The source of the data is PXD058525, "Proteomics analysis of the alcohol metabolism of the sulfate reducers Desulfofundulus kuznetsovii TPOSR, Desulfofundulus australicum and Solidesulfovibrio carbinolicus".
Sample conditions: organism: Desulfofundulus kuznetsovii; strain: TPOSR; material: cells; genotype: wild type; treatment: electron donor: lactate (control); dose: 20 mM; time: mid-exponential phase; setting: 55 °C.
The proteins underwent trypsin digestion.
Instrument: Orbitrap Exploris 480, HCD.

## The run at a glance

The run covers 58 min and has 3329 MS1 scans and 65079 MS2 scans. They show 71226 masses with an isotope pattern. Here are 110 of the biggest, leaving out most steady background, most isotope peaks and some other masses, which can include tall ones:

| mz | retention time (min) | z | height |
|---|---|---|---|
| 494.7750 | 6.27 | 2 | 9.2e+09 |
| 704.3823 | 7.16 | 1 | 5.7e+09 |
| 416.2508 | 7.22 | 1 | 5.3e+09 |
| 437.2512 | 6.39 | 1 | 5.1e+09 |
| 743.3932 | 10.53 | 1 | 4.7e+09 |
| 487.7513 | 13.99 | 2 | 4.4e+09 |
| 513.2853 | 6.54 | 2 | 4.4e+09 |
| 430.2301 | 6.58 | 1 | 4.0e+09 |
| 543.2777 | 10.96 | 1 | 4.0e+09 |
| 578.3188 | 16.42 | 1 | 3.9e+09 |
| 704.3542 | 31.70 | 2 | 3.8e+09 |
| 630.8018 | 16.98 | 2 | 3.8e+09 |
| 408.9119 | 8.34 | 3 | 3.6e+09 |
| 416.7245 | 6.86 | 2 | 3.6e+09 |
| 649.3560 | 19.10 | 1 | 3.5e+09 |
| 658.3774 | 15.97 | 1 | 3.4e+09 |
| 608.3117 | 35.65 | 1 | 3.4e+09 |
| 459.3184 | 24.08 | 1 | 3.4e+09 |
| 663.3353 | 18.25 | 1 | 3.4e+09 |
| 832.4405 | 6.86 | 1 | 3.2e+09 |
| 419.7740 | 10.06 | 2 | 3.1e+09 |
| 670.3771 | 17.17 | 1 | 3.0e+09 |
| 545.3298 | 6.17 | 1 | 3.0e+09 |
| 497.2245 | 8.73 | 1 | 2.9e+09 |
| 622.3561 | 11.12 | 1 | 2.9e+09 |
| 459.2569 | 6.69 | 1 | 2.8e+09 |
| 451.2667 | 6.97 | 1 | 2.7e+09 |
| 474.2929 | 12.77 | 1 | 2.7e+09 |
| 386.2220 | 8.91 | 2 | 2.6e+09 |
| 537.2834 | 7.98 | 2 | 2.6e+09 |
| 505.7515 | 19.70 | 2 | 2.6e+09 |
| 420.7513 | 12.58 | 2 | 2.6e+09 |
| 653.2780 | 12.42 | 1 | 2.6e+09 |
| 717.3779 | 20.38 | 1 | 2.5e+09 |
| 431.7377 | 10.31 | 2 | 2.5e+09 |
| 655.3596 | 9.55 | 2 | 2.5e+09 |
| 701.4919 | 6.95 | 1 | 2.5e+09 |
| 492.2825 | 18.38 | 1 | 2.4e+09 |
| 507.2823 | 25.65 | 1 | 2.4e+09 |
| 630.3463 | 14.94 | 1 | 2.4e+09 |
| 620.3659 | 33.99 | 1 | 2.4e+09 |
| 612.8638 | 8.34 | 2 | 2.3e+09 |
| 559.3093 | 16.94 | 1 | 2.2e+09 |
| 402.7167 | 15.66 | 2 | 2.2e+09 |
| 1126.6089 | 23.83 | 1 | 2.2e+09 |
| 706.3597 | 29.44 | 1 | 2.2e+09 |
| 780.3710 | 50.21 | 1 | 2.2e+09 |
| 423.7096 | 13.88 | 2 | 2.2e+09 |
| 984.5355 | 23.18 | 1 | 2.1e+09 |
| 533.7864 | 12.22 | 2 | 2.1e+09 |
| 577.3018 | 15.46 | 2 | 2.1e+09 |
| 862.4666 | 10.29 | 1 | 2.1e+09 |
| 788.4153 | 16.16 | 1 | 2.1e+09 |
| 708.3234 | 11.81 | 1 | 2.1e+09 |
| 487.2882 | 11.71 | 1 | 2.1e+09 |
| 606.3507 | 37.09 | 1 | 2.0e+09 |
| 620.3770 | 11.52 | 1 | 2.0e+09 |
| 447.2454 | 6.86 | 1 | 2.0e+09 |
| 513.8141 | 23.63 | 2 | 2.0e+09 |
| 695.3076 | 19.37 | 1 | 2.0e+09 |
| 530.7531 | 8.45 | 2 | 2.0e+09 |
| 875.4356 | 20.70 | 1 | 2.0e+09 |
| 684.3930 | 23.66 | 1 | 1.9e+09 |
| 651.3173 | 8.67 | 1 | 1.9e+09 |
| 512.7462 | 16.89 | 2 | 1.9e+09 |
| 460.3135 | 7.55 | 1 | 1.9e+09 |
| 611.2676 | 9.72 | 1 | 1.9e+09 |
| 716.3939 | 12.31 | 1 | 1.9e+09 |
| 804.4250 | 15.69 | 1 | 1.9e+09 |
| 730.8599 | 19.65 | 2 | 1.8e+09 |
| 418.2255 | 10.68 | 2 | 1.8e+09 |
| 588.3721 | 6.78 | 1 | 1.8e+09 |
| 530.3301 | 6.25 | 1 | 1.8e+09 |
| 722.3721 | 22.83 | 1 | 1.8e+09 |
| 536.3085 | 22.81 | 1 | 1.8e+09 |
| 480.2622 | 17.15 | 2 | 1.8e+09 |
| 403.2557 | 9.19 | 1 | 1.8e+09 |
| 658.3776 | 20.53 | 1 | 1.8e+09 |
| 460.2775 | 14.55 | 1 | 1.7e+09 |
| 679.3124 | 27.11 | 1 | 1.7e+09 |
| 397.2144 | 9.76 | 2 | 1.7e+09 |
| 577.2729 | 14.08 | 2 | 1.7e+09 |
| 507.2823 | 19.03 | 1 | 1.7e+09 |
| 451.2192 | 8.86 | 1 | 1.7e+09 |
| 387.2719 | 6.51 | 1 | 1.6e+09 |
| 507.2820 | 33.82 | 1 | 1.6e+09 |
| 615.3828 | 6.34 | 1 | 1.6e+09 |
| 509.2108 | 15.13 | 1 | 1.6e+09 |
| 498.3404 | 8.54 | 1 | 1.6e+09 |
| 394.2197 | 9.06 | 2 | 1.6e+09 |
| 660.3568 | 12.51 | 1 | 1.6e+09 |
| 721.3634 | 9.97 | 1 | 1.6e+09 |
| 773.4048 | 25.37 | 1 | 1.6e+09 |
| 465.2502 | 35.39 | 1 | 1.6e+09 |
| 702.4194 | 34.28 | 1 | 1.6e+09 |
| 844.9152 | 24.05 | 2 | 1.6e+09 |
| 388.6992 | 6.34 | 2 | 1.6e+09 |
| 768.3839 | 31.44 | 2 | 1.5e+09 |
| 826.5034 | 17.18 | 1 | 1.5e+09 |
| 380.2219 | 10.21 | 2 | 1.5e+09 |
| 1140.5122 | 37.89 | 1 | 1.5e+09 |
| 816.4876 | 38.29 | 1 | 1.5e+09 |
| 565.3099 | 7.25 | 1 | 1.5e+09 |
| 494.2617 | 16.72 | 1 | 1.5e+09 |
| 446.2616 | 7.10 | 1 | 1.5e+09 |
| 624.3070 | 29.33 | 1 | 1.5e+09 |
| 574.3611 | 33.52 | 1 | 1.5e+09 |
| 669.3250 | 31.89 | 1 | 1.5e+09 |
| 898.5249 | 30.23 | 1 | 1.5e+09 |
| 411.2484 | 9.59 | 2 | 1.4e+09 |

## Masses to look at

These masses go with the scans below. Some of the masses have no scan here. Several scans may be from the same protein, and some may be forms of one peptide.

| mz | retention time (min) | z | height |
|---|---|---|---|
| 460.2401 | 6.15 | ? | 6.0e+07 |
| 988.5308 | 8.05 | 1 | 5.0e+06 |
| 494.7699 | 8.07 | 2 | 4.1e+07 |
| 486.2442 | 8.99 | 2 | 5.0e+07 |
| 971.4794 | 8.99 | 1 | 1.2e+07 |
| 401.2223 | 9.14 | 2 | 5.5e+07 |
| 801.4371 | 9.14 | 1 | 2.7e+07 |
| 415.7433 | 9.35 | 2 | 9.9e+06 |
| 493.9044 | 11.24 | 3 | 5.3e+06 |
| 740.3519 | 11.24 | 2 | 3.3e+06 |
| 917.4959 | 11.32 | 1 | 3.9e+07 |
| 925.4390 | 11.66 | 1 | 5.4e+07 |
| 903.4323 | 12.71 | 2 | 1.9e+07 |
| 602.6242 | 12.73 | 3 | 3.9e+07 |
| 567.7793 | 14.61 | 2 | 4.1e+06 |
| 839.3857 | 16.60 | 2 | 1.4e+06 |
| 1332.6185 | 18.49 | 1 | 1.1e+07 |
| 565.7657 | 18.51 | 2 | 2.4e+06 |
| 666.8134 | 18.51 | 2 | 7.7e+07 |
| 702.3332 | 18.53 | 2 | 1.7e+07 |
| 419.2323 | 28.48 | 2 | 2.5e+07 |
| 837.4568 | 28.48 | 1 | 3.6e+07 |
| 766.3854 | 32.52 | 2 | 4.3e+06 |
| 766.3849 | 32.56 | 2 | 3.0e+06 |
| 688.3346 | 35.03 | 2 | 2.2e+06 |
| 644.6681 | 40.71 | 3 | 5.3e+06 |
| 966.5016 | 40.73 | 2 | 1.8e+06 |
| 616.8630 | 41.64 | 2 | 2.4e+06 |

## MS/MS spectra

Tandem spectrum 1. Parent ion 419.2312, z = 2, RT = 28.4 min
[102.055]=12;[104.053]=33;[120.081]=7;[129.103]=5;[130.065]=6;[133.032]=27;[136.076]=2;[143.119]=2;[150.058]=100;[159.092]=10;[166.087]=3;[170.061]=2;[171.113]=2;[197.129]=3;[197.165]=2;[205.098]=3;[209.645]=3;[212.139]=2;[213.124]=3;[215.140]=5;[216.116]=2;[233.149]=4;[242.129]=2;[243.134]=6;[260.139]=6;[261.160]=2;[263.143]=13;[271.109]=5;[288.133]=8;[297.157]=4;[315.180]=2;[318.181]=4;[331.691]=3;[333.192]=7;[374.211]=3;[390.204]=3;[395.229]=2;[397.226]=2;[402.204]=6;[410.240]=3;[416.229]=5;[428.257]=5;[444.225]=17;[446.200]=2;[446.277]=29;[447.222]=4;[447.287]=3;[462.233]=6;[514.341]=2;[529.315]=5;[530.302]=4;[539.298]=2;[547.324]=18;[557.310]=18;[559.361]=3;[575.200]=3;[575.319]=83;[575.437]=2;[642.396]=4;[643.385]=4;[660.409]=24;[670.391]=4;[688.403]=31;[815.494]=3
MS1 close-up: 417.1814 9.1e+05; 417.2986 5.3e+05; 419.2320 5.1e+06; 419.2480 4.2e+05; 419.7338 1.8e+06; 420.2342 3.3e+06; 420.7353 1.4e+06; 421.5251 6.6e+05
Matched peaks:
y(1) +M	150.06
y(2) +I	263.14
b(3) +KGF	333.19
b(4) +I	446.28
b(5) +E	575.32
b(6) +I	688.40
b(3)-H2O	315.18
b(5)-H2O	557.31
b(6)-H2O	670.39
a(5)	547.32
a(6)	660.41
GF internal	205.10
IE-CO internal	215.14
IE internal	243.13
FI internal	261.16
GFI internal	318.18
FIE internal	390.20
GFIE internal	447.22
imm. E	102.06
imm. M	104.05
imm. F	120.08
Candidate peptides:
1. KGFIEIM (probable)
Protein: Acetyltransferase (SAMN02745219_01243, A0A1M6ELP2, Desulfofundulus thermosubterraneus)

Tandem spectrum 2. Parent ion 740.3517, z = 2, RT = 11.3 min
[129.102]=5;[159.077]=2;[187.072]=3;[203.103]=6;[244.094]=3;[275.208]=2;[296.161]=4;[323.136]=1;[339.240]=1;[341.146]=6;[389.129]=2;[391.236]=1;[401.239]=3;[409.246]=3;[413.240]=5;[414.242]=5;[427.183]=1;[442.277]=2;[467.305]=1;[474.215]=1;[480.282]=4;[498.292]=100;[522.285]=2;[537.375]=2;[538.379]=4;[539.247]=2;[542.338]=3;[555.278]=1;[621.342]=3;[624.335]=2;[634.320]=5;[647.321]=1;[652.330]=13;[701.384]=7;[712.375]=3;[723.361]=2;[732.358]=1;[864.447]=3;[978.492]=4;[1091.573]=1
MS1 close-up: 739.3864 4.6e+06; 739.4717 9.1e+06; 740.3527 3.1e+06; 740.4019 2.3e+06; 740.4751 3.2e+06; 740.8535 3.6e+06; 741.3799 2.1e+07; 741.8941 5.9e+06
Matched peaks:
y(2) +KK	275.21
y(6)	701.38
y(7) +Y	864.45
y(8) +N	978.49
y(9) +L	1091.57
y(11)(2+) +SD	647.32
b(2) +GE	187.07
b(4) +SD	389.13
y(1)-H2O	129.10
a(2)	159.08
Candidate peptides:
1. GESDLNYPDVDKK (probable)
Protein: Acetyltransferase (SAMN02745219_01243, A0A1M6ELP2, Desulfofundulus thermosubterraneus)

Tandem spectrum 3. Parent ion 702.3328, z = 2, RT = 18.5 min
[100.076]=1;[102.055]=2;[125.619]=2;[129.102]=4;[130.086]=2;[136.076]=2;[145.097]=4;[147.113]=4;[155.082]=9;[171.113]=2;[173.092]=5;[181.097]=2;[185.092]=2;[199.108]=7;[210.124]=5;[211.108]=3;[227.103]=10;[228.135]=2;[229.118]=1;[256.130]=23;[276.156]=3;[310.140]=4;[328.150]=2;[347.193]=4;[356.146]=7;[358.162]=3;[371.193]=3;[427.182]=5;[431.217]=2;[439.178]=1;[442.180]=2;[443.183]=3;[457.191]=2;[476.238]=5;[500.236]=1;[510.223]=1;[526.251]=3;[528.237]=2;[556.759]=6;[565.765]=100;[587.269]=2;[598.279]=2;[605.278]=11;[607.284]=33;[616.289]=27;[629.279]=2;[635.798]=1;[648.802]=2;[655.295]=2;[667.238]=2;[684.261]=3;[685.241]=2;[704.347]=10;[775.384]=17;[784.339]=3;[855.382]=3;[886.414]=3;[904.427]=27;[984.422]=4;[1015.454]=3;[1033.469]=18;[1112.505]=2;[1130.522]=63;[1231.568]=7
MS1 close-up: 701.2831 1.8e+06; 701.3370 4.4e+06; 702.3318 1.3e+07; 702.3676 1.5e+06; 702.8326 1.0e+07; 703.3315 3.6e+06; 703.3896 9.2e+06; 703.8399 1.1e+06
Matched peaks:
y(1) +K	147.11
y(2) +E	276.16
y(3) +A	347.19
y(4) +E	476.24
y(5) +E	605.28
y(6) +V	704.35
y(7) +A	775.38
y(8) +E	904.43
y(9) +E	1033.47
y(10) +P	1130.52
y(10)(2+)	565.77
y(11) +T	1231.57
y(11)(2+)	616.29
b(2) +AT	173.09
b(4) +TP	371.19
b(5) +E	500.24
b(6) +E	629.28
y(1)-H2O	129.10
y(1)-NH3	130.09
y(5)-H2O	587.27
y(8)-H2O	886.41
y(9)-H2O	1015.45
y(10)-H2O	1112.51
y(10)-H2O(2+)	556.76
y(11)-H2O(2+)	607.28
b(2)-H2O	155.08
b(3)-H2O	256.13
a(2)	145.10
AV internal	171.11
TP-H2O internal	181.10
TP internal	199.11
VE-H2O internal	211.11
PE internal	227.10
VE internal	229.12
TPE-H2O internal	310.14
TPE internal	328.15
PEE internal	356.15
VEE internal	358.16
PEEA internal	427.18
TPEE internal	457.19
PEEAV internal	526.25
PEEAVE internal	655.30
imm. E	102.06
Candidate peptides:
1. ATTPEEAVEEAEK (confident)
Protein: a variant or close relative of Acetyltransferase (SAMN02745219_01243, A0A1M6ELP2, Desulfofundulus thermosubterraneus)

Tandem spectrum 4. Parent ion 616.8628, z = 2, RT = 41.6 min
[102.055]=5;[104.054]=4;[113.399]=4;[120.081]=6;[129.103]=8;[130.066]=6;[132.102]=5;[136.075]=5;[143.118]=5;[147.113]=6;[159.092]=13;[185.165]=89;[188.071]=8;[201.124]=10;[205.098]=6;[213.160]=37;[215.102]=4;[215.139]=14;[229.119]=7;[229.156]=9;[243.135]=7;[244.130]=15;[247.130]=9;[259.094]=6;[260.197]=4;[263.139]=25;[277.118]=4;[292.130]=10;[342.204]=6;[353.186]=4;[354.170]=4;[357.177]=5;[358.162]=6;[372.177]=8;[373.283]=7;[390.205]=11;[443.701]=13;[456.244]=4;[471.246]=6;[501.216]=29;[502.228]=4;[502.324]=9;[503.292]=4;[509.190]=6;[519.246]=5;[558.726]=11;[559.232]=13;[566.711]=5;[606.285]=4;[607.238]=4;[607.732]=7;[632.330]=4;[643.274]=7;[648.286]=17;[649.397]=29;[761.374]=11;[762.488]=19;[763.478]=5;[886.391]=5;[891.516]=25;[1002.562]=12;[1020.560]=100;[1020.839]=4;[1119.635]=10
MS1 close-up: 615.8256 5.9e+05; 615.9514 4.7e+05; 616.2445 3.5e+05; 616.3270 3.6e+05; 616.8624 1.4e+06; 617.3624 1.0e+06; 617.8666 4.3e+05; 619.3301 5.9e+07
Matched peaks:
y(1) +K	147.11
y(2) +I	260.20
y(3) +I	373.28
y(4) +E	502.32
y(5) +F	649.40
y(6) +I	762.49
y(7) +E	891.52
y(8) +E	1020.56
y(9) +V	1119.64
b(2) +LV	213.16
b(3) +E	342.20
b(4) +E	471.25
y(1)-H2O	129.10
y(8)-H2O	1002.56
a(2)	185.17
VE-CO internal	201.12
EI-CO internal	215.14
VE internal	229.12
EI internal	243.14
EE internal	259.09
FE internal	277.12
VEE internal	358.16
EEI internal	372.18
EIF internal	390.21
EEIF internal	519.25
imm. E	102.06
imm. F	120.08
Candidate peptides:
1. LVEEIFEIIK (confident)
Protein: Amino acid/amide ABC transporter ATP-binding protein 2, HAAT family (SAMN02745219_00933, A0A1M6DIN8, Desulfofundulus thermosubterraneus)

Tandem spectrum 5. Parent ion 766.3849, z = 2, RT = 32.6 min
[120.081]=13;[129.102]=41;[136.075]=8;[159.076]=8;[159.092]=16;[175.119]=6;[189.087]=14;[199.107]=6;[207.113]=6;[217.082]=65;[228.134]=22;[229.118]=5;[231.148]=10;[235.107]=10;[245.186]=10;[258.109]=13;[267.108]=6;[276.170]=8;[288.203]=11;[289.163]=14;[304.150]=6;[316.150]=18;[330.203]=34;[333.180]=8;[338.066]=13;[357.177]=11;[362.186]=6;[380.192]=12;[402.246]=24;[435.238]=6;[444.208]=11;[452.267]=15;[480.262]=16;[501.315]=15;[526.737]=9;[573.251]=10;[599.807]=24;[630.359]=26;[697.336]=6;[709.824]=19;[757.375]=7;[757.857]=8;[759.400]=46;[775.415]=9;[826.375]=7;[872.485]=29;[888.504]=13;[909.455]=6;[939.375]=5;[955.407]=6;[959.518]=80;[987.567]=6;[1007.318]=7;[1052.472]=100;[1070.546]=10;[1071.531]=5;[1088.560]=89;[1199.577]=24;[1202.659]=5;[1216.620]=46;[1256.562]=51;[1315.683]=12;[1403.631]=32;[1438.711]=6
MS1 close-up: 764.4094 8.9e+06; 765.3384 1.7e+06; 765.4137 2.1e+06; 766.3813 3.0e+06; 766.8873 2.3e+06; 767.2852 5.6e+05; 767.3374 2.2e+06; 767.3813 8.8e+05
Matched peaks:
y(1) +R	175.12
y(2) +N	289.16
y(3) +L	402.25
y(4) +V	501.32
y(5) +E	630.36
y(6) +E	759.40
y(7) +L	872.49
y(8) +S	959.52
y(8)(2+)	480.26
y(9) +E	1088.56
y(10) +Q	1216.62
y(11) +V	1315.68
b(2) +SE	217.08
b(3) +V	316.15
b(4) +Q	444.21
b(5) +E	573.25
y(9)-H2O	1070.55
y(9)-NH3	1071.53
y(10)-H2O(2+)	599.81
a(2)	189.09
precursor-H2O(2+)	757.38
VQ internal	228.13
EV internal	229.12
QE internal	258.11
EVQ internal	357.18
Candidate peptides:
1. SEVQESLEEVLNR (confident)
Protein: Amino acid/amide ABC transporter ATP-binding protein 2, HAAT family (SAMN02745219_00933, A0A1M6DIN8, Desulfofundulus thermosubterraneus)

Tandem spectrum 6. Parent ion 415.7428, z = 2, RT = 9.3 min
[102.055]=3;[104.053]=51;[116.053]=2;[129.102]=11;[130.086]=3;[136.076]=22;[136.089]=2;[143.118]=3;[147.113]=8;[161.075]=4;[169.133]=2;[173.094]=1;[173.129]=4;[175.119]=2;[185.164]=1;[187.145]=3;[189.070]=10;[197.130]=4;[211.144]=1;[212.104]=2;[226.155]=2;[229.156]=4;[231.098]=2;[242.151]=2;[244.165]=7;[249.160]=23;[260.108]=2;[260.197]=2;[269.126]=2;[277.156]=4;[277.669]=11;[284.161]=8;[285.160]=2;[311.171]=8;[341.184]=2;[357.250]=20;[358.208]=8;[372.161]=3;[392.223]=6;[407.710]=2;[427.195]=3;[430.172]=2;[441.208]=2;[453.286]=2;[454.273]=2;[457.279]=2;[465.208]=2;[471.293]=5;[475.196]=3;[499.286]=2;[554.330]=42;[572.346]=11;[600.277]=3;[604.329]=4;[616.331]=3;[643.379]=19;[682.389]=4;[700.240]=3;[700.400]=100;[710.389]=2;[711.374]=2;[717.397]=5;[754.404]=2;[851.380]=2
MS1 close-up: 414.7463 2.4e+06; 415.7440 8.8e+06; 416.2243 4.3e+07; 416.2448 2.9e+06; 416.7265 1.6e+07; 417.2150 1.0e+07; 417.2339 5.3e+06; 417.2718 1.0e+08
Matched peaks:
y(1) +K	147.11
y(2) +P	244.17
y(3) +N	358.21
y(4) +V	457.28
y(5) +P	554.33
y(5)(2+)	277.67
y(6) +Y	717.40
b(2) +IY	277.16
y(1)-H2O	129.10
y(1)-NH3	130.09
y(2)-H2O	226.16
y(3)-NH3	341.18
a(2)	249.16
PVN internal	311.17
imm. Y	136.08
Candidate peptides:
1. IYPVNPK (confident)
Protein: a variant or close relative of Acetyltransferase (SAMN02745219_01243, A0A1M6ELP2, Desulfofundulus thermosubterraneus)

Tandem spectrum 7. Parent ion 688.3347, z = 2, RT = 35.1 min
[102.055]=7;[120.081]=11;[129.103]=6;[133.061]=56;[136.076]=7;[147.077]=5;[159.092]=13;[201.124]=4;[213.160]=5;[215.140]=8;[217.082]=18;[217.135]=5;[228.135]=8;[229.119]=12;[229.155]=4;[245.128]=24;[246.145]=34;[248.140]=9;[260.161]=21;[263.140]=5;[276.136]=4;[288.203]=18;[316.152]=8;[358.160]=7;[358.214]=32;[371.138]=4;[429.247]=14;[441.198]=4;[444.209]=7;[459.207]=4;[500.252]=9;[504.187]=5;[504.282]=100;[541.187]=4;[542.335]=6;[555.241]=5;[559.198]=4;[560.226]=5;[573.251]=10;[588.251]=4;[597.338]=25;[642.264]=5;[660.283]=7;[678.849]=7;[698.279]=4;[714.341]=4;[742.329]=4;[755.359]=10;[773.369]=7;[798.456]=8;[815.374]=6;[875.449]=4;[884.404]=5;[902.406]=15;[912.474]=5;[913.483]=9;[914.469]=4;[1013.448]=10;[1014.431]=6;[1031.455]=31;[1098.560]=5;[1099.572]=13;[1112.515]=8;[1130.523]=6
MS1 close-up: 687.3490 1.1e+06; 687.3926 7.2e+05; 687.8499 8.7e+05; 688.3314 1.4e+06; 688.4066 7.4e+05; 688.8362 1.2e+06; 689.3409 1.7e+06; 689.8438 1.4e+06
Against scan 5, this peptide measures about 156.10 Da lighter. Recurring here: that scan's b(2), b(3), b(4) and b(5). Shifted by that mass: that scan's y(2) to 133.06 (y(1) here), y(3) to 246.15 (y(2) here).
Matched peaks:
y(1) +N	133.06
y(2) +L	246.15
b(2) +SE	217.08
b(3) +V	316.15
b(4) +Q	444.21
b(5) +E	573.25
b(6) +S	660.28
b(7) +L	773.37
b(8) +E	902.41
b(9) +E	1031.46
b(10) +V	1130.52
y(2)-H2O	228.14
y(2)-NH3	229.12
b(5)-H2O	555.24
b(7)-H2O	755.36
b(8)-H2O	884.40
b(9)-H2O	1013.45
b(9)-NH3	1014.43
b(10)-H2O	1112.52
EEV internal	358.16
ESLE internal	459.21
imm. E	102.06
Candidate peptides:
1. SEVQESLEEVLN (confident)
Protein: Amino acid/amide ABC transporter ATP-binding protein 2, HAAT family (SAMN02745219_00933, A0A1M6DIN8, Desulfofundulus thermosubterraneus)

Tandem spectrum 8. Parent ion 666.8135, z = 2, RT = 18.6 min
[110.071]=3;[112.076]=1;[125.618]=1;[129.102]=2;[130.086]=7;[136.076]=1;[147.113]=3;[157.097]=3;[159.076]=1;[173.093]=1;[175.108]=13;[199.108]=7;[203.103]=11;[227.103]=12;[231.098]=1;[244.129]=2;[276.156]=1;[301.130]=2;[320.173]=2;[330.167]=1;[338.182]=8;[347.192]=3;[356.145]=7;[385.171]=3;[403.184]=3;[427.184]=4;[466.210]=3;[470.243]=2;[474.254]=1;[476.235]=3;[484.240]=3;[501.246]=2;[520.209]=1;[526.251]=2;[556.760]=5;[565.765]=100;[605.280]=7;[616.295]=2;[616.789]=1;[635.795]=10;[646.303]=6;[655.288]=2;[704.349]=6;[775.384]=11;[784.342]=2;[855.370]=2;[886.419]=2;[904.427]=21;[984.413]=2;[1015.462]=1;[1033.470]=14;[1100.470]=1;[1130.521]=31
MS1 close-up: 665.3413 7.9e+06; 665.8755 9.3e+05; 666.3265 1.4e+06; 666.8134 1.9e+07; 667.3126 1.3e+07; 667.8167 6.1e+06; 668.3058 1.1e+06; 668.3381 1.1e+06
Compared with scan 3, this peptide measures about 71.04 Da lighter. The two peak together, so the shorter may have broken off the longer in the ion source. Shared peaks include that scan's y(5), y(6), y(7), y(8), y(9), y(10), y(10)(2+) and y(11)(2+).
Matched peaks:
y(1) +K	147.11
y(2) +E	276.16
y(3) +A	347.19
y(4) +E	476.24
y(5) +E	605.28
y(6) +V	704.35
y(7) +A	775.38
y(8) +E	904.43
y(9) +E	1033.47
y(10) +P	1130.52
y(10)(2+)	565.77
y(11)(2+) +T	616.30
b(2) +TT	203.10
y(1)-H2O	129.10
y(1)-NH3	130.09
y(3)-NH3	330.17
y(8)-H2O	886.42
y(9)-H2O	1015.46
y(10)-H2O(2+)	556.76
a(2)	175.11
TP internal	199.11
PE internal	227.10
PEE internal	356.15
PEEA internal	427.18
PEEAV internal	526.25
Candidate peptides:
1. TTPEEAVEEAEK (confident)
Protein: a variant or close relative of Acetyltransferase (SAMN02745219_01243, A0A1M6ELP2, Desulfofundulus thermosubterraneus)

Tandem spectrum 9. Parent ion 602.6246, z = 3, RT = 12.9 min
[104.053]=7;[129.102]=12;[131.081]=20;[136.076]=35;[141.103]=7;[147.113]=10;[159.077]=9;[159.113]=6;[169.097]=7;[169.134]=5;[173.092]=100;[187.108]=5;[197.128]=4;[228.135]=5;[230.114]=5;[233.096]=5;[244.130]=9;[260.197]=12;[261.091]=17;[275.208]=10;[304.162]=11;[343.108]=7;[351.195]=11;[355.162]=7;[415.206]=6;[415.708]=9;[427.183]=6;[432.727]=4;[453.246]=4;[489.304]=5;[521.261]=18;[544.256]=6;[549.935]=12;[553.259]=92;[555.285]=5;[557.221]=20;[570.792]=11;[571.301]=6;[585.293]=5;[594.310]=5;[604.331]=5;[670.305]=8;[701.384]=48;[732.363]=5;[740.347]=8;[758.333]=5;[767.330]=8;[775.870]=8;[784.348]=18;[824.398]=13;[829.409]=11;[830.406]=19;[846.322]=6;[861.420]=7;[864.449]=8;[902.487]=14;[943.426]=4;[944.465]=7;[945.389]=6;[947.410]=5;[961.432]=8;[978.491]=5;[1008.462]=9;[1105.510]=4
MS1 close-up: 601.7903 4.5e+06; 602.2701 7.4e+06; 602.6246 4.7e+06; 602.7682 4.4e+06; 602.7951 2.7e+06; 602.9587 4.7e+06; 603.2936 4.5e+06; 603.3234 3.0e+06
Against scan 2, this peptide measures about 326.16 Da heavier. Recurring here: that scan's y(2), y(6), y(7) and y(8).
Matched peaks:
y(1) +K	147.11
y(2) +K	275.21
y(4) +VD	489.30
y(5) +D	604.33
y(6) +P	701.38
y(6)(2+)	351.20
y(7) +Y	864.45
y(7)(2+)	432.73
y(8) +N	978.49
y(13)(2+)	740.35
y(14)(2+) +A	775.87
y(15)(2+) +P	824.40
y(15)(3+)	549.94
b(2) +SA	159.08
y(1)-H2O	129.10
y(3)-NH3(2+)	187.11
a(2)	131.08
a(3)	228.14
PAGE internal	355.16
PDVD internal	427.18
PAGESD internal	557.22
imm. Y	136.08
Candidate peptides:
1. SAPAGESDLNYPDVDKK (confident)
Protein: Acetyltransferase (SAMN02745219_01243, A0A1M6ELP2, Desulfofundulus thermosubterraneus)

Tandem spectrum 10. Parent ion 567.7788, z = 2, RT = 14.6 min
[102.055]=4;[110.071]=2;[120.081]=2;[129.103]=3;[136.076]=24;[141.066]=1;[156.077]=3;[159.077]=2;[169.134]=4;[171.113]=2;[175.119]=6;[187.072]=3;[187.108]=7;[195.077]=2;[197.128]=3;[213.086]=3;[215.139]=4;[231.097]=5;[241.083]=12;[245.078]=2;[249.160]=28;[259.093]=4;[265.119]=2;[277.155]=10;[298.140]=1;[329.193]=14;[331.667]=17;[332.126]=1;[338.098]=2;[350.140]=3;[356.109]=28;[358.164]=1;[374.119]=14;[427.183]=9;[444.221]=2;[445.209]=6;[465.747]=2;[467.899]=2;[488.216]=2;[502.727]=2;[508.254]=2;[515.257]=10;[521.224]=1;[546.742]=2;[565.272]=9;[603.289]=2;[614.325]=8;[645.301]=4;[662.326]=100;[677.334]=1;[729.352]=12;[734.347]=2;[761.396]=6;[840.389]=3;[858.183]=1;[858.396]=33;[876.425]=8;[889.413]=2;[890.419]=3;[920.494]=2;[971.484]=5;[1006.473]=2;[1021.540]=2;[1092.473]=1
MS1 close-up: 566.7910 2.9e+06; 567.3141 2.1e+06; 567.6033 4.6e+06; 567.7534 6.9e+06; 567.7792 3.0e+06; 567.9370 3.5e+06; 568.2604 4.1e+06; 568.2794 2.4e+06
Matched peaks:
y(1) +R	175.12
y(3) +GP	329.19
y(4) +D	444.22
y(5) +A	515.26
y(6) +V	614.33
y(7) +D	729.35
y(8) +E	858.40
y(9) +L	971.48
b(2) +YL	277.16
b(4) +ED	521.22
y(8)-H2O	840.39
a(2)	249.16
LED internal	358.16
imm. E	102.06
imm. Y	136.08
Candidate peptides:
1. YLEDVADGPR (confident)
Protein: Acetyltransferase (SAMN02745219_01243, A0A1M6ELP2, Desulfofundulus thermosubterraneus)

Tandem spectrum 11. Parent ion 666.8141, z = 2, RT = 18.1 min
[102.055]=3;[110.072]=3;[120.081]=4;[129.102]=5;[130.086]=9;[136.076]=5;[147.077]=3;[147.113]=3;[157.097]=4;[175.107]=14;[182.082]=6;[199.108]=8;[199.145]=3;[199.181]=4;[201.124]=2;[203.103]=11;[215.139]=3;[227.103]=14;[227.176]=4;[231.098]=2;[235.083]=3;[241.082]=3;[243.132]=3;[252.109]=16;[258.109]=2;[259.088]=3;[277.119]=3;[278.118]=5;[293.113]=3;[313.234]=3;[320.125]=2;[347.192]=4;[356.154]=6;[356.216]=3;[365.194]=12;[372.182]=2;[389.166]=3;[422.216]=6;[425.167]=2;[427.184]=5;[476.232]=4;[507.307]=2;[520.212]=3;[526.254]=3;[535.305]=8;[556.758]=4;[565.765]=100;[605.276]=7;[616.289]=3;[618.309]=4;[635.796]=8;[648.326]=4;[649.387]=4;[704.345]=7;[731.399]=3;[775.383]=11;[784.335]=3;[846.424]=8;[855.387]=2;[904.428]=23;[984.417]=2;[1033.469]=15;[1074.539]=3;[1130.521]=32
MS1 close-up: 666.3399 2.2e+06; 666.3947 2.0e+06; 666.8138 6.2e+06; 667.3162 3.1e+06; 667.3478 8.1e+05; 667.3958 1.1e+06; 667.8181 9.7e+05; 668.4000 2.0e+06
The same precursor as scan 8. Shared peaks include scan 8's y(5), y(6), y(7), y(8), y(9), y(10), y(10)(2+) and y(11)(2+).
Matched peaks:
y(1) +K	147.11
y(3) +AE	347.19
y(4) +E	476.23
y(5) +E	605.28
y(6) +V	704.35
y(7) +A	775.38
y(8) +E	904.43
y(9) +E	1033.47
y(10) +P	1130.52
y(10)(2+)	565.77
y(11)(2+) +T	616.29
b(2) +TT	203.10
y(1)-H2O	129.10
y(1)-NH3	130.09
y(10)-H2O(2+)	556.76
a(2)	175.11
TP internal	199.11
PE internal	227.10
PEEA internal	427.18
PEEAV internal	526.25
imm. E	102.06
Candidate peptides:
1. TTPEEAVEEAEK (confident)
Protein: a variant or close relative of Acetyltransferase (SAMN02745219_01243, A0A1M6ELP2, Desulfofundulus thermosubterraneus)

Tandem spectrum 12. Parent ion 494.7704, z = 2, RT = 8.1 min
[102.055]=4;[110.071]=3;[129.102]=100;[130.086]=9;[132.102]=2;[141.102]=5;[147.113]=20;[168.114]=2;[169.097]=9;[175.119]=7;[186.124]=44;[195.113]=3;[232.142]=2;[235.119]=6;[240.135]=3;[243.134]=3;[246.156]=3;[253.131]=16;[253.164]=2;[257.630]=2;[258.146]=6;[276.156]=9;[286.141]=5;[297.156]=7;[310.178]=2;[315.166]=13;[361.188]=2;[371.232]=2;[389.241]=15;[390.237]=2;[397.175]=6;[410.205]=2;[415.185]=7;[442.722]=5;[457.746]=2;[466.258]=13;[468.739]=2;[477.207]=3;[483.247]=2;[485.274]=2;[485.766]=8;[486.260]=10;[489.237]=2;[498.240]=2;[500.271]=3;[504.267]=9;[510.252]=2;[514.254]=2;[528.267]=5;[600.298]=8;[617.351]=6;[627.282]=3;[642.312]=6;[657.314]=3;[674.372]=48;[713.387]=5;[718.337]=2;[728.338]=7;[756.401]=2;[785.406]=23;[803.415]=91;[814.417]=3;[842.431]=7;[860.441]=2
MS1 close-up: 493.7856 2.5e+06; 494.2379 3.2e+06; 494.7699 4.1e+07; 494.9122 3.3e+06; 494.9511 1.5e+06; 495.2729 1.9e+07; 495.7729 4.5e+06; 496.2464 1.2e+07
Matched peaks:
y(1) +K	147.11
y(2) +E	276.16
y(3) +L	389.24
y(4) +D	504.27
y(5) +L	617.35
y(6) +G	674.37
y(7) +E	803.42
y(8)(2+) +K	466.26
b(2) +GK	186.12
b(3) +E	315.17
b(5) +GL	485.27
b(6) +D	600.30
b(7) +L	713.39
b(8) +E	842.43
y(1)-H2O	129.10
y(1)-NH3	130.09
y(2)-H2O	258.15
y(3)-H2O	371.23
y(7)-H2O	785.41
y(8)-NH3(2+)	457.75
b(2)-H2O	168.11
b(2)-NH3	169.10
b(3)-H2O	297.16
precursor-H2O(2+)	485.77
precursor-NH3(2+)	486.26
LE internal	243.13
GLD internal	286.14
EGLD internal	415.19
imm. E	102.06
Candidate peptides:
1. GKEGLDLEK (confident)
Protein: a variant or close relative of Acetyltransferase (SAMN02745219_01243, A0A1M6ELP2, Desulfofundulus thermosubterraneus)

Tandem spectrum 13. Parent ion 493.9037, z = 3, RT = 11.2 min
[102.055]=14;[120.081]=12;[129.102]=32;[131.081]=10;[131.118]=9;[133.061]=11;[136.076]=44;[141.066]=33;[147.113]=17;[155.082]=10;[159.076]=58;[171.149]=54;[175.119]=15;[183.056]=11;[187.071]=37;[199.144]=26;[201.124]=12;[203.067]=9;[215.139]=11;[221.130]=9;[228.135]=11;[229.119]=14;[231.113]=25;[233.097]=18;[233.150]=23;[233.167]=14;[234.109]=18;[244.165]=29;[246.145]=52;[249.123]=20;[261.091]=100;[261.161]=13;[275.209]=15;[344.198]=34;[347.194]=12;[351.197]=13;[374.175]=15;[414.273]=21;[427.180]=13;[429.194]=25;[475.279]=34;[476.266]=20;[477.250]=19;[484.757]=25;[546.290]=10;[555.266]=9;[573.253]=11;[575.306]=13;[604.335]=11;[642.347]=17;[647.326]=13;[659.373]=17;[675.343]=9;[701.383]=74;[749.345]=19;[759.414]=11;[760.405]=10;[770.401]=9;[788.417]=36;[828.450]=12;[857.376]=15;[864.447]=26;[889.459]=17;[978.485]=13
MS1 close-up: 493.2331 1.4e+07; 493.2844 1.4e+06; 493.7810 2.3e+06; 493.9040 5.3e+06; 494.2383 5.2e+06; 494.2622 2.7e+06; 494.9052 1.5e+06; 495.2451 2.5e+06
The same neutral mass as scan 2, in a different charge state and at about the same time. Shared peaks include scan 2's b(2), y(2), y(6), y(7), y(8) and y(11)(2+).
Matched peaks:
y(1) +K	147.11
y(2) +K	275.21
y(5) +DVD	604.34
y(6) +P	701.38
y(6)(2+)	351.20
y(7) +Y	864.45
y(8) +N	978.49
y(9)(2+) +L	546.29
y(11)(2+) +SD	647.33
b(2) +GE	187.07
y(1)-H2O	129.10
a(2)	159.08
PDVD internal	427.18
imm. E	102.06
imm. Y	136.08
Candidate peptides:
1. GESDLNYPDVDKK (confident)
Protein: Acetyltransferase (SAMN02745219_01243, A0A1M6ELP2, Desulfofundulus thermosubterraneus)

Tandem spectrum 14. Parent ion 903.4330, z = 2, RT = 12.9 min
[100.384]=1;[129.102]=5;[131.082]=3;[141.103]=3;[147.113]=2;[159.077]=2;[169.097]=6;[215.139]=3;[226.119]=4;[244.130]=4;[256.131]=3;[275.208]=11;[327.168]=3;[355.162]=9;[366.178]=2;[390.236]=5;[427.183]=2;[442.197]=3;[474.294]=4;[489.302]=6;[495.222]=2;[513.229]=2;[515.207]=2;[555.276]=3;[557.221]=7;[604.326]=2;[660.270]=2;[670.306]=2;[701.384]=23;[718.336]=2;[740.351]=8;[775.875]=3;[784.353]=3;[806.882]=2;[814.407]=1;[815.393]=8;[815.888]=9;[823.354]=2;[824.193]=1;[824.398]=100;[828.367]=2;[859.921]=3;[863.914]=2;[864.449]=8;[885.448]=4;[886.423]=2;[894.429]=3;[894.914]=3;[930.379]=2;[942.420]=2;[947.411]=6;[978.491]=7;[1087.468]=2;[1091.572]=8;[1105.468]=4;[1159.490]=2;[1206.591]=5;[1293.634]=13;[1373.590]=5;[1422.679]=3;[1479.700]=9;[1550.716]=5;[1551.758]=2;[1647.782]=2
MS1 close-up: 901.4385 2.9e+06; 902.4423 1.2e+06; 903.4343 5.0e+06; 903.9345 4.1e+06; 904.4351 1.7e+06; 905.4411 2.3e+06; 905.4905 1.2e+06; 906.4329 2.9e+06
The same neutral mass as scan 9, at another charge and at about the same time. Shared peaks include that scan's y(4), y(5), y(6), y(7), y(8), y(13)(2+), y(14)(2+) and y(15)(2+).
Matched peaks:
y(1) +K	147.11
y(2) +K	275.21
y(3) +D	390.24
y(4) +V	489.30
y(5) +D	604.33
y(6) +P	701.38
y(7) +Y	864.45
y(8) +N	978.49
y(9) +L	1091.57
y(10) +D	1206.59
y(11) +S	1293.63
y(12) +E	1422.68
y(13) +G	1479.70
y(13)(2+)	740.35
y(14) +A	1550.72
y(14)(2+)	775.88
y(15) +P	1647.78
y(15)(2+)	824.40
y(16)(2+) +A	859.92
b(2) +SA	159.08
b(3) +P	256.13
b(4) +A	327.17
b(6) +GE	513.23
b(9) +SDL	828.37
b(10) +N	942.42
b(11) +Y	1105.47
y(1)-H2O	129.10
y(15)-H2O(2+)	815.39
y(15)-NH3(2+)	815.89
b(5)-H2O	366.18
b(6)-H2O	495.22
b(11)-H2O	1087.47
a(2)	131.08
precursor-H2O(2+)	894.43
precursor-NH3(2+)	894.91
AP-CO internal	141.10
AP internal	169.10
PAG internal	226.12
DK internal	244.13
PAGE internal	355.16
PDVD internal	427.18
PAGES internal	442.20
PDVDK internal	555.28
PAGESD internal	557.22
Candidate peptides:
1. SAPAGESDLNYPDVDKK (confident)
Protein: Acetyltransferase (SAMN02745219_01243, A0A1M6ELP2, Desulfofundulus thermosubterraneus)

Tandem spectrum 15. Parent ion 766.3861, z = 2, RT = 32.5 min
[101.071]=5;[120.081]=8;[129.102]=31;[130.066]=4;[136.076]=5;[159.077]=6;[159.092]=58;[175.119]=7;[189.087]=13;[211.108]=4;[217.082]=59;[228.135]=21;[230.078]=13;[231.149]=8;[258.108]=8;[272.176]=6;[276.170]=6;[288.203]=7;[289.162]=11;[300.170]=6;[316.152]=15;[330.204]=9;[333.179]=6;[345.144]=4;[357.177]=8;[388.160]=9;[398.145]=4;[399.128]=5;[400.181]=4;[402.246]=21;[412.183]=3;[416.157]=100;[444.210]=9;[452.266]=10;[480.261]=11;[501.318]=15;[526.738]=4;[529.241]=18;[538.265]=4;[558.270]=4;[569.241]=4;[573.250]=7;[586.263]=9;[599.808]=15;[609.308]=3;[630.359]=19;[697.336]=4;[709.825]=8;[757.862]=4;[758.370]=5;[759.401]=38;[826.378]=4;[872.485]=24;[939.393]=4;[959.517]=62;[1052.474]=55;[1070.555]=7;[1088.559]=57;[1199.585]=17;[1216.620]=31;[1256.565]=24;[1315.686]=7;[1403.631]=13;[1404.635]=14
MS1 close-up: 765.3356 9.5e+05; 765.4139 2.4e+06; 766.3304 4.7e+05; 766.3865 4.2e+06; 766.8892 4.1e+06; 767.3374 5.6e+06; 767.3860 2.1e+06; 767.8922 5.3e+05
Same precursor as scan 5 and at about the same time. The peaks in common include scan 5's y(5), y(6), y(7), y(8), y(8)(2+), y(9), y(10) and y(11).
Matched peaks:
y(1) +R	175.12
y(2) +N	289.16
y(3) +L	402.25
y(4) +V	501.32
y(5) +E	630.36
y(6) +E	759.40
y(7) +L	872.49
y(8) +S	959.52
y(8)(2+)	480.26
y(9) +E	1088.56
y(10) +Q	1216.62
y(11) +V	1315.69
b(2) +SE	217.08
b(3) +V	316.15
b(4) +Q	444.21
b(5) +E	573.25
y(9)-H2O	1070.56
y(10)-NH3	1199.59
y(10)-H2O(2+)	599.81
a(2)	189.09
VQ internal	228.14
QE internal	258.11
QES internal	345.14
EVQ internal	357.18
imm. Q	101.07
Candidate peptides:
1. SEVQESLEEVLNR (confident)
Protein: Amino acid/amide ABC transporter ATP-binding protein 2, HAAT family (SAMN02745219_00933, A0A1M6DIN8, Desulfofundulus thermosubterraneus)

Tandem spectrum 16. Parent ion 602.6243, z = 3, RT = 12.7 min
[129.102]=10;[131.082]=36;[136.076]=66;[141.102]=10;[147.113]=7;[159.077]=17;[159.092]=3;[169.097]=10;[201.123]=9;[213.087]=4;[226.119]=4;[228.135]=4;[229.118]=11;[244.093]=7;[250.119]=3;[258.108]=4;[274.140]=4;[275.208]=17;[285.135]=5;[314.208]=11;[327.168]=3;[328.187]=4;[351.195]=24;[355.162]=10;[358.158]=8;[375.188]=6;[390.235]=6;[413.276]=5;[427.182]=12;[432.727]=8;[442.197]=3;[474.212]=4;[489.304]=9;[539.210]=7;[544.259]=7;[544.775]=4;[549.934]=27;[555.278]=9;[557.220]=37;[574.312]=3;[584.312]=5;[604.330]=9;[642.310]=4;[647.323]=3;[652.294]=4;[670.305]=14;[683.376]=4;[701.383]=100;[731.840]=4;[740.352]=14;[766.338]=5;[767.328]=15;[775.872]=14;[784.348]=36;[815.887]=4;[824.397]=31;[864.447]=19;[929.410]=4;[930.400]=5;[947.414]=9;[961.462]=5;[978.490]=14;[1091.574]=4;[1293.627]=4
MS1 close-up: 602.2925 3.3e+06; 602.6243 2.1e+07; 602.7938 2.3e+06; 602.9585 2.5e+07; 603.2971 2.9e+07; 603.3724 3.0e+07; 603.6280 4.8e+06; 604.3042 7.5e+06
The same neutral mass as scan 14, in a different charge state and at about the same time. The peaks in common include scan 14's y(6), y(7), y(8), y(9), y(11), y(13)(2+), y(14)(2+) and y(15)(2+).
Matched peaks:
y(1) +K	147.11
y(2) +K	275.21
y(3) +D	390.24
y(4) +V	489.30
y(5) +D	604.33
y(6) +P	701.38
y(6)(2+)	351.20
y(7) +Y	864.45
y(7)(2+)	432.73
y(8) +N	978.49
y(9) +L	1091.57
y(11) +SD	1293.63
y(11)(2+)	647.32
y(13)(2+) +GE	740.35
y(14)(2+) +A	775.87
y(15)(2+) +P	824.40
y(15)(3+)	549.93
b(2) +SA	159.08
b(4) +PA	327.17
y(1)-H2O	129.10
y(6)-H2O	683.38
y(8)-NH3	961.46
y(13)-NH3(2+)	731.84
y(15)-NH3(2+)	815.89
a(2)	131.08
a(3)	228.14
AP-CO internal	141.10
AP internal	169.10
DL-CO internal	201.12
PD internal	213.09
PAG internal	226.12
DL internal	229.12
AGE internal	258.11
PAGE internal	355.16
PDVD internal	427.18
PAGES internal	442.20
PDVDK internal	555.28
PAGESD internal	557.22
imm. Y	136.08
Candidate peptides:
1. SAPAGESDLNYPDVDKK (confident)
Protein: Acetyltransferase (SAMN02745219_01243, A0A1M6ELP2, Desulfofundulus thermosubterraneus)

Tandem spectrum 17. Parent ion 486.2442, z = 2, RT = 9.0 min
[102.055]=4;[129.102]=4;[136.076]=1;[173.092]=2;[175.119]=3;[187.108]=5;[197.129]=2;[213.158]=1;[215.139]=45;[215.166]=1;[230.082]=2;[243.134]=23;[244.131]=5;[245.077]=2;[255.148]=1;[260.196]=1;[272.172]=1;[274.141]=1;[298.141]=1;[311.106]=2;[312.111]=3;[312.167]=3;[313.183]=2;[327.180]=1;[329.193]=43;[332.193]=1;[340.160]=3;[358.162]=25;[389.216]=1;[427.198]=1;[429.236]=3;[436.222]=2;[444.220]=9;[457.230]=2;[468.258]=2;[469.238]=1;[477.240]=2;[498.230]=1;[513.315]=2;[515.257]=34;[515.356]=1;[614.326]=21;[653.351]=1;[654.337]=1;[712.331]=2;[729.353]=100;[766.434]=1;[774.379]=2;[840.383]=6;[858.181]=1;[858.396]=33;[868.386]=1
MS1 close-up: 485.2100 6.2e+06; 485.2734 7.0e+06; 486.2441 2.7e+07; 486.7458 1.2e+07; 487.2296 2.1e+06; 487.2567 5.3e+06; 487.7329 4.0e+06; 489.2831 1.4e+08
Relative to scan 10, this peptide measures about 163.07 Da lighter. The peaks in common include scan 10's y(1), y(3), y(4), y(5), y(6), y(7) and y(8). Moved by the same mass: that scan's b(4) to 358.16 (b(3) here).
Matched peaks:
y(1) +R	175.12
y(2) +P	272.17
y(3) +G	329.19
y(4) +D	444.22
y(5) +A	515.26
y(6) +V	614.33
y(7) +D	729.35
y(8) +E	858.40
b(2) +LE	243.13
b(3) +D	358.16
b(4) +V	457.23
y(2)-NH3	255.15
y(3)-NH3	312.17
y(4)-NH3	427.20
y(5)-NH3	498.23
y(7)-NH3	712.33
y(8)-H2O	840.38
a(2)	215.14
a(4)	429.24
precursor-H2O(2+)	477.24
ED internal	245.08
imm. E	102.06
Candidate peptides:
1. LEDVADGPR (confident)
Protein: Acetyltransferase (SAMN02745219_01243, A0A1M6ELP2, Desulfofundulus thermosubterraneus)

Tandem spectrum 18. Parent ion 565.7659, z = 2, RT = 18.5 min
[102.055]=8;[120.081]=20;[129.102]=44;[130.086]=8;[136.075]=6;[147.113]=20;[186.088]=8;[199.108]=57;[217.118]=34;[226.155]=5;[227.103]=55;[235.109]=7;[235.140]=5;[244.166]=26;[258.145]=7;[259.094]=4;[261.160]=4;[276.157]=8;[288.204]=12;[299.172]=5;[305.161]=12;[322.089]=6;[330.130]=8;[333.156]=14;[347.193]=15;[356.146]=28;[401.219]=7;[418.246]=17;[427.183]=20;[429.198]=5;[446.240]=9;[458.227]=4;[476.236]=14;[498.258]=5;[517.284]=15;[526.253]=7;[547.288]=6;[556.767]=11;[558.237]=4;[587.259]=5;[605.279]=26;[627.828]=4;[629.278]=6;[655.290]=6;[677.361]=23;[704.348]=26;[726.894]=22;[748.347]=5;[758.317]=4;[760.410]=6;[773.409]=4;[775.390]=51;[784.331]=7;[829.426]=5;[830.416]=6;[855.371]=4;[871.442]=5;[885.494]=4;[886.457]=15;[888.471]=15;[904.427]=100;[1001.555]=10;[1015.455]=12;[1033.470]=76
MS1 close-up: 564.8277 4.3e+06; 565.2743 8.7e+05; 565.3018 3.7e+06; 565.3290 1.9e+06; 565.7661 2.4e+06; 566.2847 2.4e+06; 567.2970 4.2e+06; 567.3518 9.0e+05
Against scan 8, this peptide measures about 202.10 Da lighter. The two peak together, so the shorter may have broken off the longer in the ion source. Shared peaks include that scan's y(2), y(3), y(4), y(5), y(6), y(7), y(8) and y(9).
Matched peaks:
y(1) +K	147.11
y(2) +E	276.16
y(3) +A	347.19
y(4) +E	476.24
y(5) +E	605.28
y(6) +V	704.35
y(7) +A	775.39
y(8) +E	904.43
y(9) +E	1033.47
b(2) +PE	227.10
b(3) +E	356.15
b(4) +A	427.18
b(5) +V	526.25
b(6) +E	655.29
b(7) +E	784.33
b(8) +A	855.37
y(1)-H2O	129.10
y(1)-NH3	130.09
y(2)-H2O	258.15
y(4)-H2O	458.23
y(9)-H2O	1015.46
a(2)	199.11
a(5)	498.26
EE internal	259.09
EEA internal	330.13
EEAV internal	429.20
imm. E	102.06
Candidate peptides:
1. PEEAVEEAEK (confident)
Protein: Acetyltransferase (SAMN02745219_01243, A0A1M6ELP2, Desulfofundulus thermosubterraneus)

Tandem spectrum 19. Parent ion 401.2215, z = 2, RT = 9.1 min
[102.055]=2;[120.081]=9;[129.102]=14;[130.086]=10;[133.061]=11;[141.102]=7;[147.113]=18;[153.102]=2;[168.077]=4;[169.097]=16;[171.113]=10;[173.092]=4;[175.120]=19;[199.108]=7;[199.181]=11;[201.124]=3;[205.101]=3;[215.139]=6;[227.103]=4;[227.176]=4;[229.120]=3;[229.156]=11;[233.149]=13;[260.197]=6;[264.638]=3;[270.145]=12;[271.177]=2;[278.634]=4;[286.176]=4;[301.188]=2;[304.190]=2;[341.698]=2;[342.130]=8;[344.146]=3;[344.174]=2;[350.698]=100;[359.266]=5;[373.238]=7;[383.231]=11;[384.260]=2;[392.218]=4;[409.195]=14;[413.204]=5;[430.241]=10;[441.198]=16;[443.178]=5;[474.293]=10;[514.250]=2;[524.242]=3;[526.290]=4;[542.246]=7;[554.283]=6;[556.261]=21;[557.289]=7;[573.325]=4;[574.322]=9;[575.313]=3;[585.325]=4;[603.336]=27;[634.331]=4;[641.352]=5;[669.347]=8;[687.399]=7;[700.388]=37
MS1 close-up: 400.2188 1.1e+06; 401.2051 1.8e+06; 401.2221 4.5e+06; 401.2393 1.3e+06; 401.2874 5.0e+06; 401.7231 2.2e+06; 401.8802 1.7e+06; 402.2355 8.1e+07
Matched peaks:
y(1) +K	147.11
y(4) +EVV	474.29
y(5) +E	603.34
y(6) +P	700.39
y(6)(2+)	350.70
b(2) +TP	199.11
b(5) +EEV	556.26
y(1)-H2O	129.10
y(1)-NH3	130.09
y(2)-NH3	229.16
y(5)-H2O	585.33
a(2)	171.11
precursor-H2O(2+)	392.22
EV-CO internal	201.12
PE internal	227.10
EV internal	229.12
PEEVV internal	554.28
imm. E	102.06
Candidate peptides:
1. TPEEVVK (probable)
Protein: Flp pilus assembly protein TadB (SAMN02745218_01197, A0A1M4XWM5, Desulfofundulus australicus)

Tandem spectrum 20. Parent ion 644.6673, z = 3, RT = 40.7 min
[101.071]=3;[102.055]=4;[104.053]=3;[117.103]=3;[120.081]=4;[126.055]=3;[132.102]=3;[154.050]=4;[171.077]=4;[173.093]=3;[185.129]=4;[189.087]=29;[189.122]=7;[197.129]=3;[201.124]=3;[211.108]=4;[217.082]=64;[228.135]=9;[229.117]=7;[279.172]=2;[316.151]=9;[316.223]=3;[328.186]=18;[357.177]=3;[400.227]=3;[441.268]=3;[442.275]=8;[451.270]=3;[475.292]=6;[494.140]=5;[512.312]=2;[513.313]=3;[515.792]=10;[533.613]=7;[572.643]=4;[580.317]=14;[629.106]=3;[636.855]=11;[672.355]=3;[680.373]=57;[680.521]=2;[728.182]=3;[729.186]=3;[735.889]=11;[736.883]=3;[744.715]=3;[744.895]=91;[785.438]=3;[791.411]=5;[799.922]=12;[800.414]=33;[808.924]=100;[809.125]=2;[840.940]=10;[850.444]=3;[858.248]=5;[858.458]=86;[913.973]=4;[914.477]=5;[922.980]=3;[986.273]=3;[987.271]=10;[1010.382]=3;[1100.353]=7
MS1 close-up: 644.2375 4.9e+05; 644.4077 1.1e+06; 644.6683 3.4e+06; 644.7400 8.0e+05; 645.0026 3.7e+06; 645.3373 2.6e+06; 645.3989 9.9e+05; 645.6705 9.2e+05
Relative to scan 15, the neutral mass is about 400.22 Da heavier. Shared peaks include scan 15's b(2) and b(3). Shifted by that mass, divided by the ion's charge: scan 15's y(8)(2+) to 680.37 (y(11)(2+) here).
Matched peaks:
y(7)(2+)	451.27
y(8)(2+) +E	515.79
y(9)(2+) +E	580.32
y(10)(2+) +L	636.86
y(11)(2+) +S	680.37
y(12)(2+) +E	744.90
y(13)(2+) +Q	808.92
y(14)(2+) +V	858.46
y(14)(3+)	572.64
y(15)(2+) +E	922.98
b(2) +SE	217.08
b(3) +V	316.15
y(5)-NH3	672.36
y(6)-NH3	785.44
y(12)-H2O(2+)	735.89
y(13)-H2O(2+)	799.92
y(13)-NH3(2+)	800.41
y(15)-H2O(2+)	913.97
a(2)	189.09
SL internal	201.12
EV-H2O internal	211.11
VQ internal	228.14
EV internal	229.12
EVQ internal	357.18
imm. Q	101.07
imm. E	102.06
imm. F	120.08
y(15)-H2O(2+)+i	914.48
Candidate peptides:
1. SEVQESLEEVLNRFPR (confident)
Protein: Amino acid/amide ABC transporter ATP-binding protein 2, HAAT family (SAMN02745219_00933, A0A1M6DIN8, Desulfofundulus thermosubterraneus)

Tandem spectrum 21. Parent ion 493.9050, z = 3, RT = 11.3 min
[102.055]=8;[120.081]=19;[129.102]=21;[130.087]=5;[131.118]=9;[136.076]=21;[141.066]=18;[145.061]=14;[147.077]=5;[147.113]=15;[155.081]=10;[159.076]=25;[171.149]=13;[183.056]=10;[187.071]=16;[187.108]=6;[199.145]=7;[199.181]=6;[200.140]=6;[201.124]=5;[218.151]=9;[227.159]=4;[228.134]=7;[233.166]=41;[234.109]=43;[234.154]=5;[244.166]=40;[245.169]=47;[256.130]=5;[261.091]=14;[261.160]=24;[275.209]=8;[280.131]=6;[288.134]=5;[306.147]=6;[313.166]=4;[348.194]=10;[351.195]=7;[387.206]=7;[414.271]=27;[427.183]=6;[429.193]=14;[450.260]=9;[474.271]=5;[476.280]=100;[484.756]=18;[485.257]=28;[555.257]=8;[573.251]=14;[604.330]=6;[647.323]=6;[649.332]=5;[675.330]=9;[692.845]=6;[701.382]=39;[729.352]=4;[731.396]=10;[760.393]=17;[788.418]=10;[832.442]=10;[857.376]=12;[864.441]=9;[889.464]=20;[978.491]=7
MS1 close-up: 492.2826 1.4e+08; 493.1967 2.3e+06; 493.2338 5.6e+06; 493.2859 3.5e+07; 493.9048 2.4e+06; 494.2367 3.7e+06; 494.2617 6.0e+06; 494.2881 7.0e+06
The same precursor as scan 13 and at about the same time. The peaks in common include that scan's y(1), y(2), y(5), y(6), y(6)(2+), y(7), y(8) and y(11)(2+).
Matched peaks:
y(1) +K	147.11
y(2) +K	275.21
y(5) +DVD	604.33
y(6) +P	701.38
y(6)(2+)	351.20
y(7) +Y	864.44
y(8) +N	978.49
y(11)(2+) +SDL	647.32
b(2) +GE	187.07
y(1)-H2O	129.10
y(1)-NH3	130.09
y(3)-NH3(2+)	187.11
a(2)	159.08
imm. E	102.06
imm. Y	136.08
Candidate peptides:
1. GESDLNYPDVDKK (confident)
Protein: Acetyltransferase (SAMN02745219_01243, A0A1M6ELP2, Desulfofundulus thermosubterraneus)

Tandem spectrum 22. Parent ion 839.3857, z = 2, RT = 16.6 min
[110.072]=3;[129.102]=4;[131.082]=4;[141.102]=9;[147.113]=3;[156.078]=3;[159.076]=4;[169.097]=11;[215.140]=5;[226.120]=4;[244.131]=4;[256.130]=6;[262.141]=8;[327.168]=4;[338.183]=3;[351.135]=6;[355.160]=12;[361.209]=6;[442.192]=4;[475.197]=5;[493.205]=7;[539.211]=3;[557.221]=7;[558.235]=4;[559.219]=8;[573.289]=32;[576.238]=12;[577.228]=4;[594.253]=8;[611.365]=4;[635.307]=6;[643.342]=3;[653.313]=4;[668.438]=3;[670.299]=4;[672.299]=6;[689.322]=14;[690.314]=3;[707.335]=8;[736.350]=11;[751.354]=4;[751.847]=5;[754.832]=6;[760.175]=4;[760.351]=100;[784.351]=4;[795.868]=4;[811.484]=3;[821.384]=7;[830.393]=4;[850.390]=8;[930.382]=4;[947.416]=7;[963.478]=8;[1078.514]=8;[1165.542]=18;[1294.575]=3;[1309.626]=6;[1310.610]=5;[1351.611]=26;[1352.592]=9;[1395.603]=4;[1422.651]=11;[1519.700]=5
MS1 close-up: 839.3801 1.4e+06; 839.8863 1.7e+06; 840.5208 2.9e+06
Compared with scan 16, this peptide measures about 128.09 Da lighter. Shared peaks include that scan's b(2), b(4) and y(1). Shifted by that mass: that scan's y(3) to 262.14 (y(2) here), y(4) to 361.21 (y(3) here), y(6) to 573.29 (y(5) here), y(7) to 736.35 (y(6) here), y(8) to 850.39 (y(7) here).
Matched peaks:
y(1) +K	147.11
y(2) +D	262.14
y(3) +V	361.21
y(5) +PD	573.29
y(6) +Y	736.35
y(7) +N	850.39
y(8) +L	963.48
y(9) +D	1078.51
y(10) +S	1165.54
y(11) +E	1294.58
y(12) +G	1351.61
y(13) +A	1422.65
y(14) +P	1519.70
y(14)(2+)	760.35
y(15)(2+) +A	795.87
b(2) +SA	159.08
b(3) +P	256.13
b(4) +A	327.17
y(1)-H2O	129.10
y(2)-H2O	244.13
y(14)-H2O(2+)	751.35
y(14)-NH3(2+)	751.85
a(2)	131.08
precursor-H2O(2+)	830.39
AP-CO internal	141.10
AP internal	169.10
PAG internal	226.12
PAGE internal	355.16
PAGES internal	442.19
PAGESD internal	557.22
Candidate peptides:
1. SAPAGESDLNYPDVDK (confident)
Protein: Acetyltransferase (SAMN02745219_01243, A0A1M6ELP2, Desulfofundulus thermosubterraneus)

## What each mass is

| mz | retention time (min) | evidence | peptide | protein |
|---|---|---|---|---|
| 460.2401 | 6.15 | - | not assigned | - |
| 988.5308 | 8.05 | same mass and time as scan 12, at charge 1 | GKEGLDLEK | a variant or close relative of Acetyltransferase (A0A1M6ELP2) |
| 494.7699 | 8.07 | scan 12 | GKEGLDLEK | a variant or close relative of Acetyltransferase (A0A1M6ELP2) |
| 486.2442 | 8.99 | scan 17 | LEDVADGPR | Acetyltransferase (A0A1M6ELP2) |
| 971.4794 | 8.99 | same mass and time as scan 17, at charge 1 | LEDVADGPR | Acetyltransferase (A0A1M6ELP2) |
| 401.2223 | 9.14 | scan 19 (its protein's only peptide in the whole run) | TPEEVVK | Flp pilus assembly protein TadB (A0A1M4XWM5) (rests on one peptide) |
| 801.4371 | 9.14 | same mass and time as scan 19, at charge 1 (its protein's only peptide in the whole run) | TPEEVVK | Flp pilus assembly protein TadB (A0A1M4XWM5) (rests on one peptide) |
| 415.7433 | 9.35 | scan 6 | IYPVNPK | a variant or close relative of Acetyltransferase (A0A1M6ELP2) |
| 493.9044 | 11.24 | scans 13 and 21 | GESDLNYPDVDKK | Acetyltransferase (A0A1M6ELP2) |
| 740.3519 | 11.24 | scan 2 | GESDLNYPDVDKK | Acetyltransferase (A0A1M6ELP2) |
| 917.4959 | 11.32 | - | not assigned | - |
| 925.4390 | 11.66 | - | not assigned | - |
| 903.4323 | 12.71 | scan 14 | SAPAGESDLNYPDVDKK | Acetyltransferase (A0A1M6ELP2) |
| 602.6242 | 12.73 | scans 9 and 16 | SAPAGESDLNYPDVDKK | Acetyltransferase (A0A1M6ELP2) |
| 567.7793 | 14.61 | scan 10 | YLEDVADGPR | Acetyltransferase (A0A1M6ELP2) |
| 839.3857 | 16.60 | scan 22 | SAPAGESDLNYPDVDK | Acetyltransferase (A0A1M6ELP2) |
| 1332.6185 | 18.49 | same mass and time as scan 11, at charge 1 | TTPEEAVEEAEK | a variant or close relative of Acetyltransferase (A0A1M6ELP2) |
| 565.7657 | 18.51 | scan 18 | PEEAVEEAEK | Acetyltransferase (A0A1M6ELP2) |
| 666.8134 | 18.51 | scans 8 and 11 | TTPEEAVEEAEK | a variant or close relative of Acetyltransferase (A0A1M6ELP2) |
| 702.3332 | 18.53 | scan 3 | ATTPEEAVEEAEK | a variant or close relative of Acetyltransferase (A0A1M6ELP2) |
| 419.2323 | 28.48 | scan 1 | KGFIEIM | Acetyltransferase (A0A1M6ELP2) |
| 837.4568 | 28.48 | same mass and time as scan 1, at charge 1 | KGFIEIM | Acetyltransferase (A0A1M6ELP2) |
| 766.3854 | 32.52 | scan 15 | SEVQESLEEVLNR | Amino acid/amide ABC transporter ATP-binding protein 2, HAAT family (A0A1M6DIN8) |
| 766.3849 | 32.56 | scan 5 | SEVQESLEEVLNR | Amino acid/amide ABC transporter ATP-binding protein 2, HAAT family (A0A1M6DIN8) |
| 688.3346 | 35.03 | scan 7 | SEVQESLEEVLN | Amino acid/amide ABC transporter ATP-binding protein 2, HAAT family (A0A1M6DIN8) |
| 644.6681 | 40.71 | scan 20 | SEVQESLEEVLNRFPR | Amino acid/amide ABC transporter ATP-binding protein 2, HAAT family (A0A1M6DIN8) |
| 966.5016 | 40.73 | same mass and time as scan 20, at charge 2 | SEVQESLEEVLNRFPR | Amino acid/amide ABC transporter ATP-binding protein 2, HAAT family (A0A1M6DIN8) |
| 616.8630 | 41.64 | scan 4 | LVEEIFEIIK | Amino acid/amide ABC transporter ATP-binding protein 2, HAAT family (A0A1M6DIN8) |

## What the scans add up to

- Scans 1, 2, 3, 6, 8, 9, 10, 11, 12, 13, 14, 16, 17, 18, 21 and 22: 11 peptides of Acetyltransferase (SAMN02745219_01243, A0A1M6ELP2, Desulfofundulus thermosubterraneus) or of its close relatives.
- Scans 4, 5, 7, 15 and 20: 4 peptides of Amino acid/amide ABC transporter ATP-binding protein 2, HAAT family (SAMN02745219_00933, A0A1M6DIN8, Desulfofundulus thermosubterraneus). These scans cover residues 109-124 and 170-179 of its 240 residues.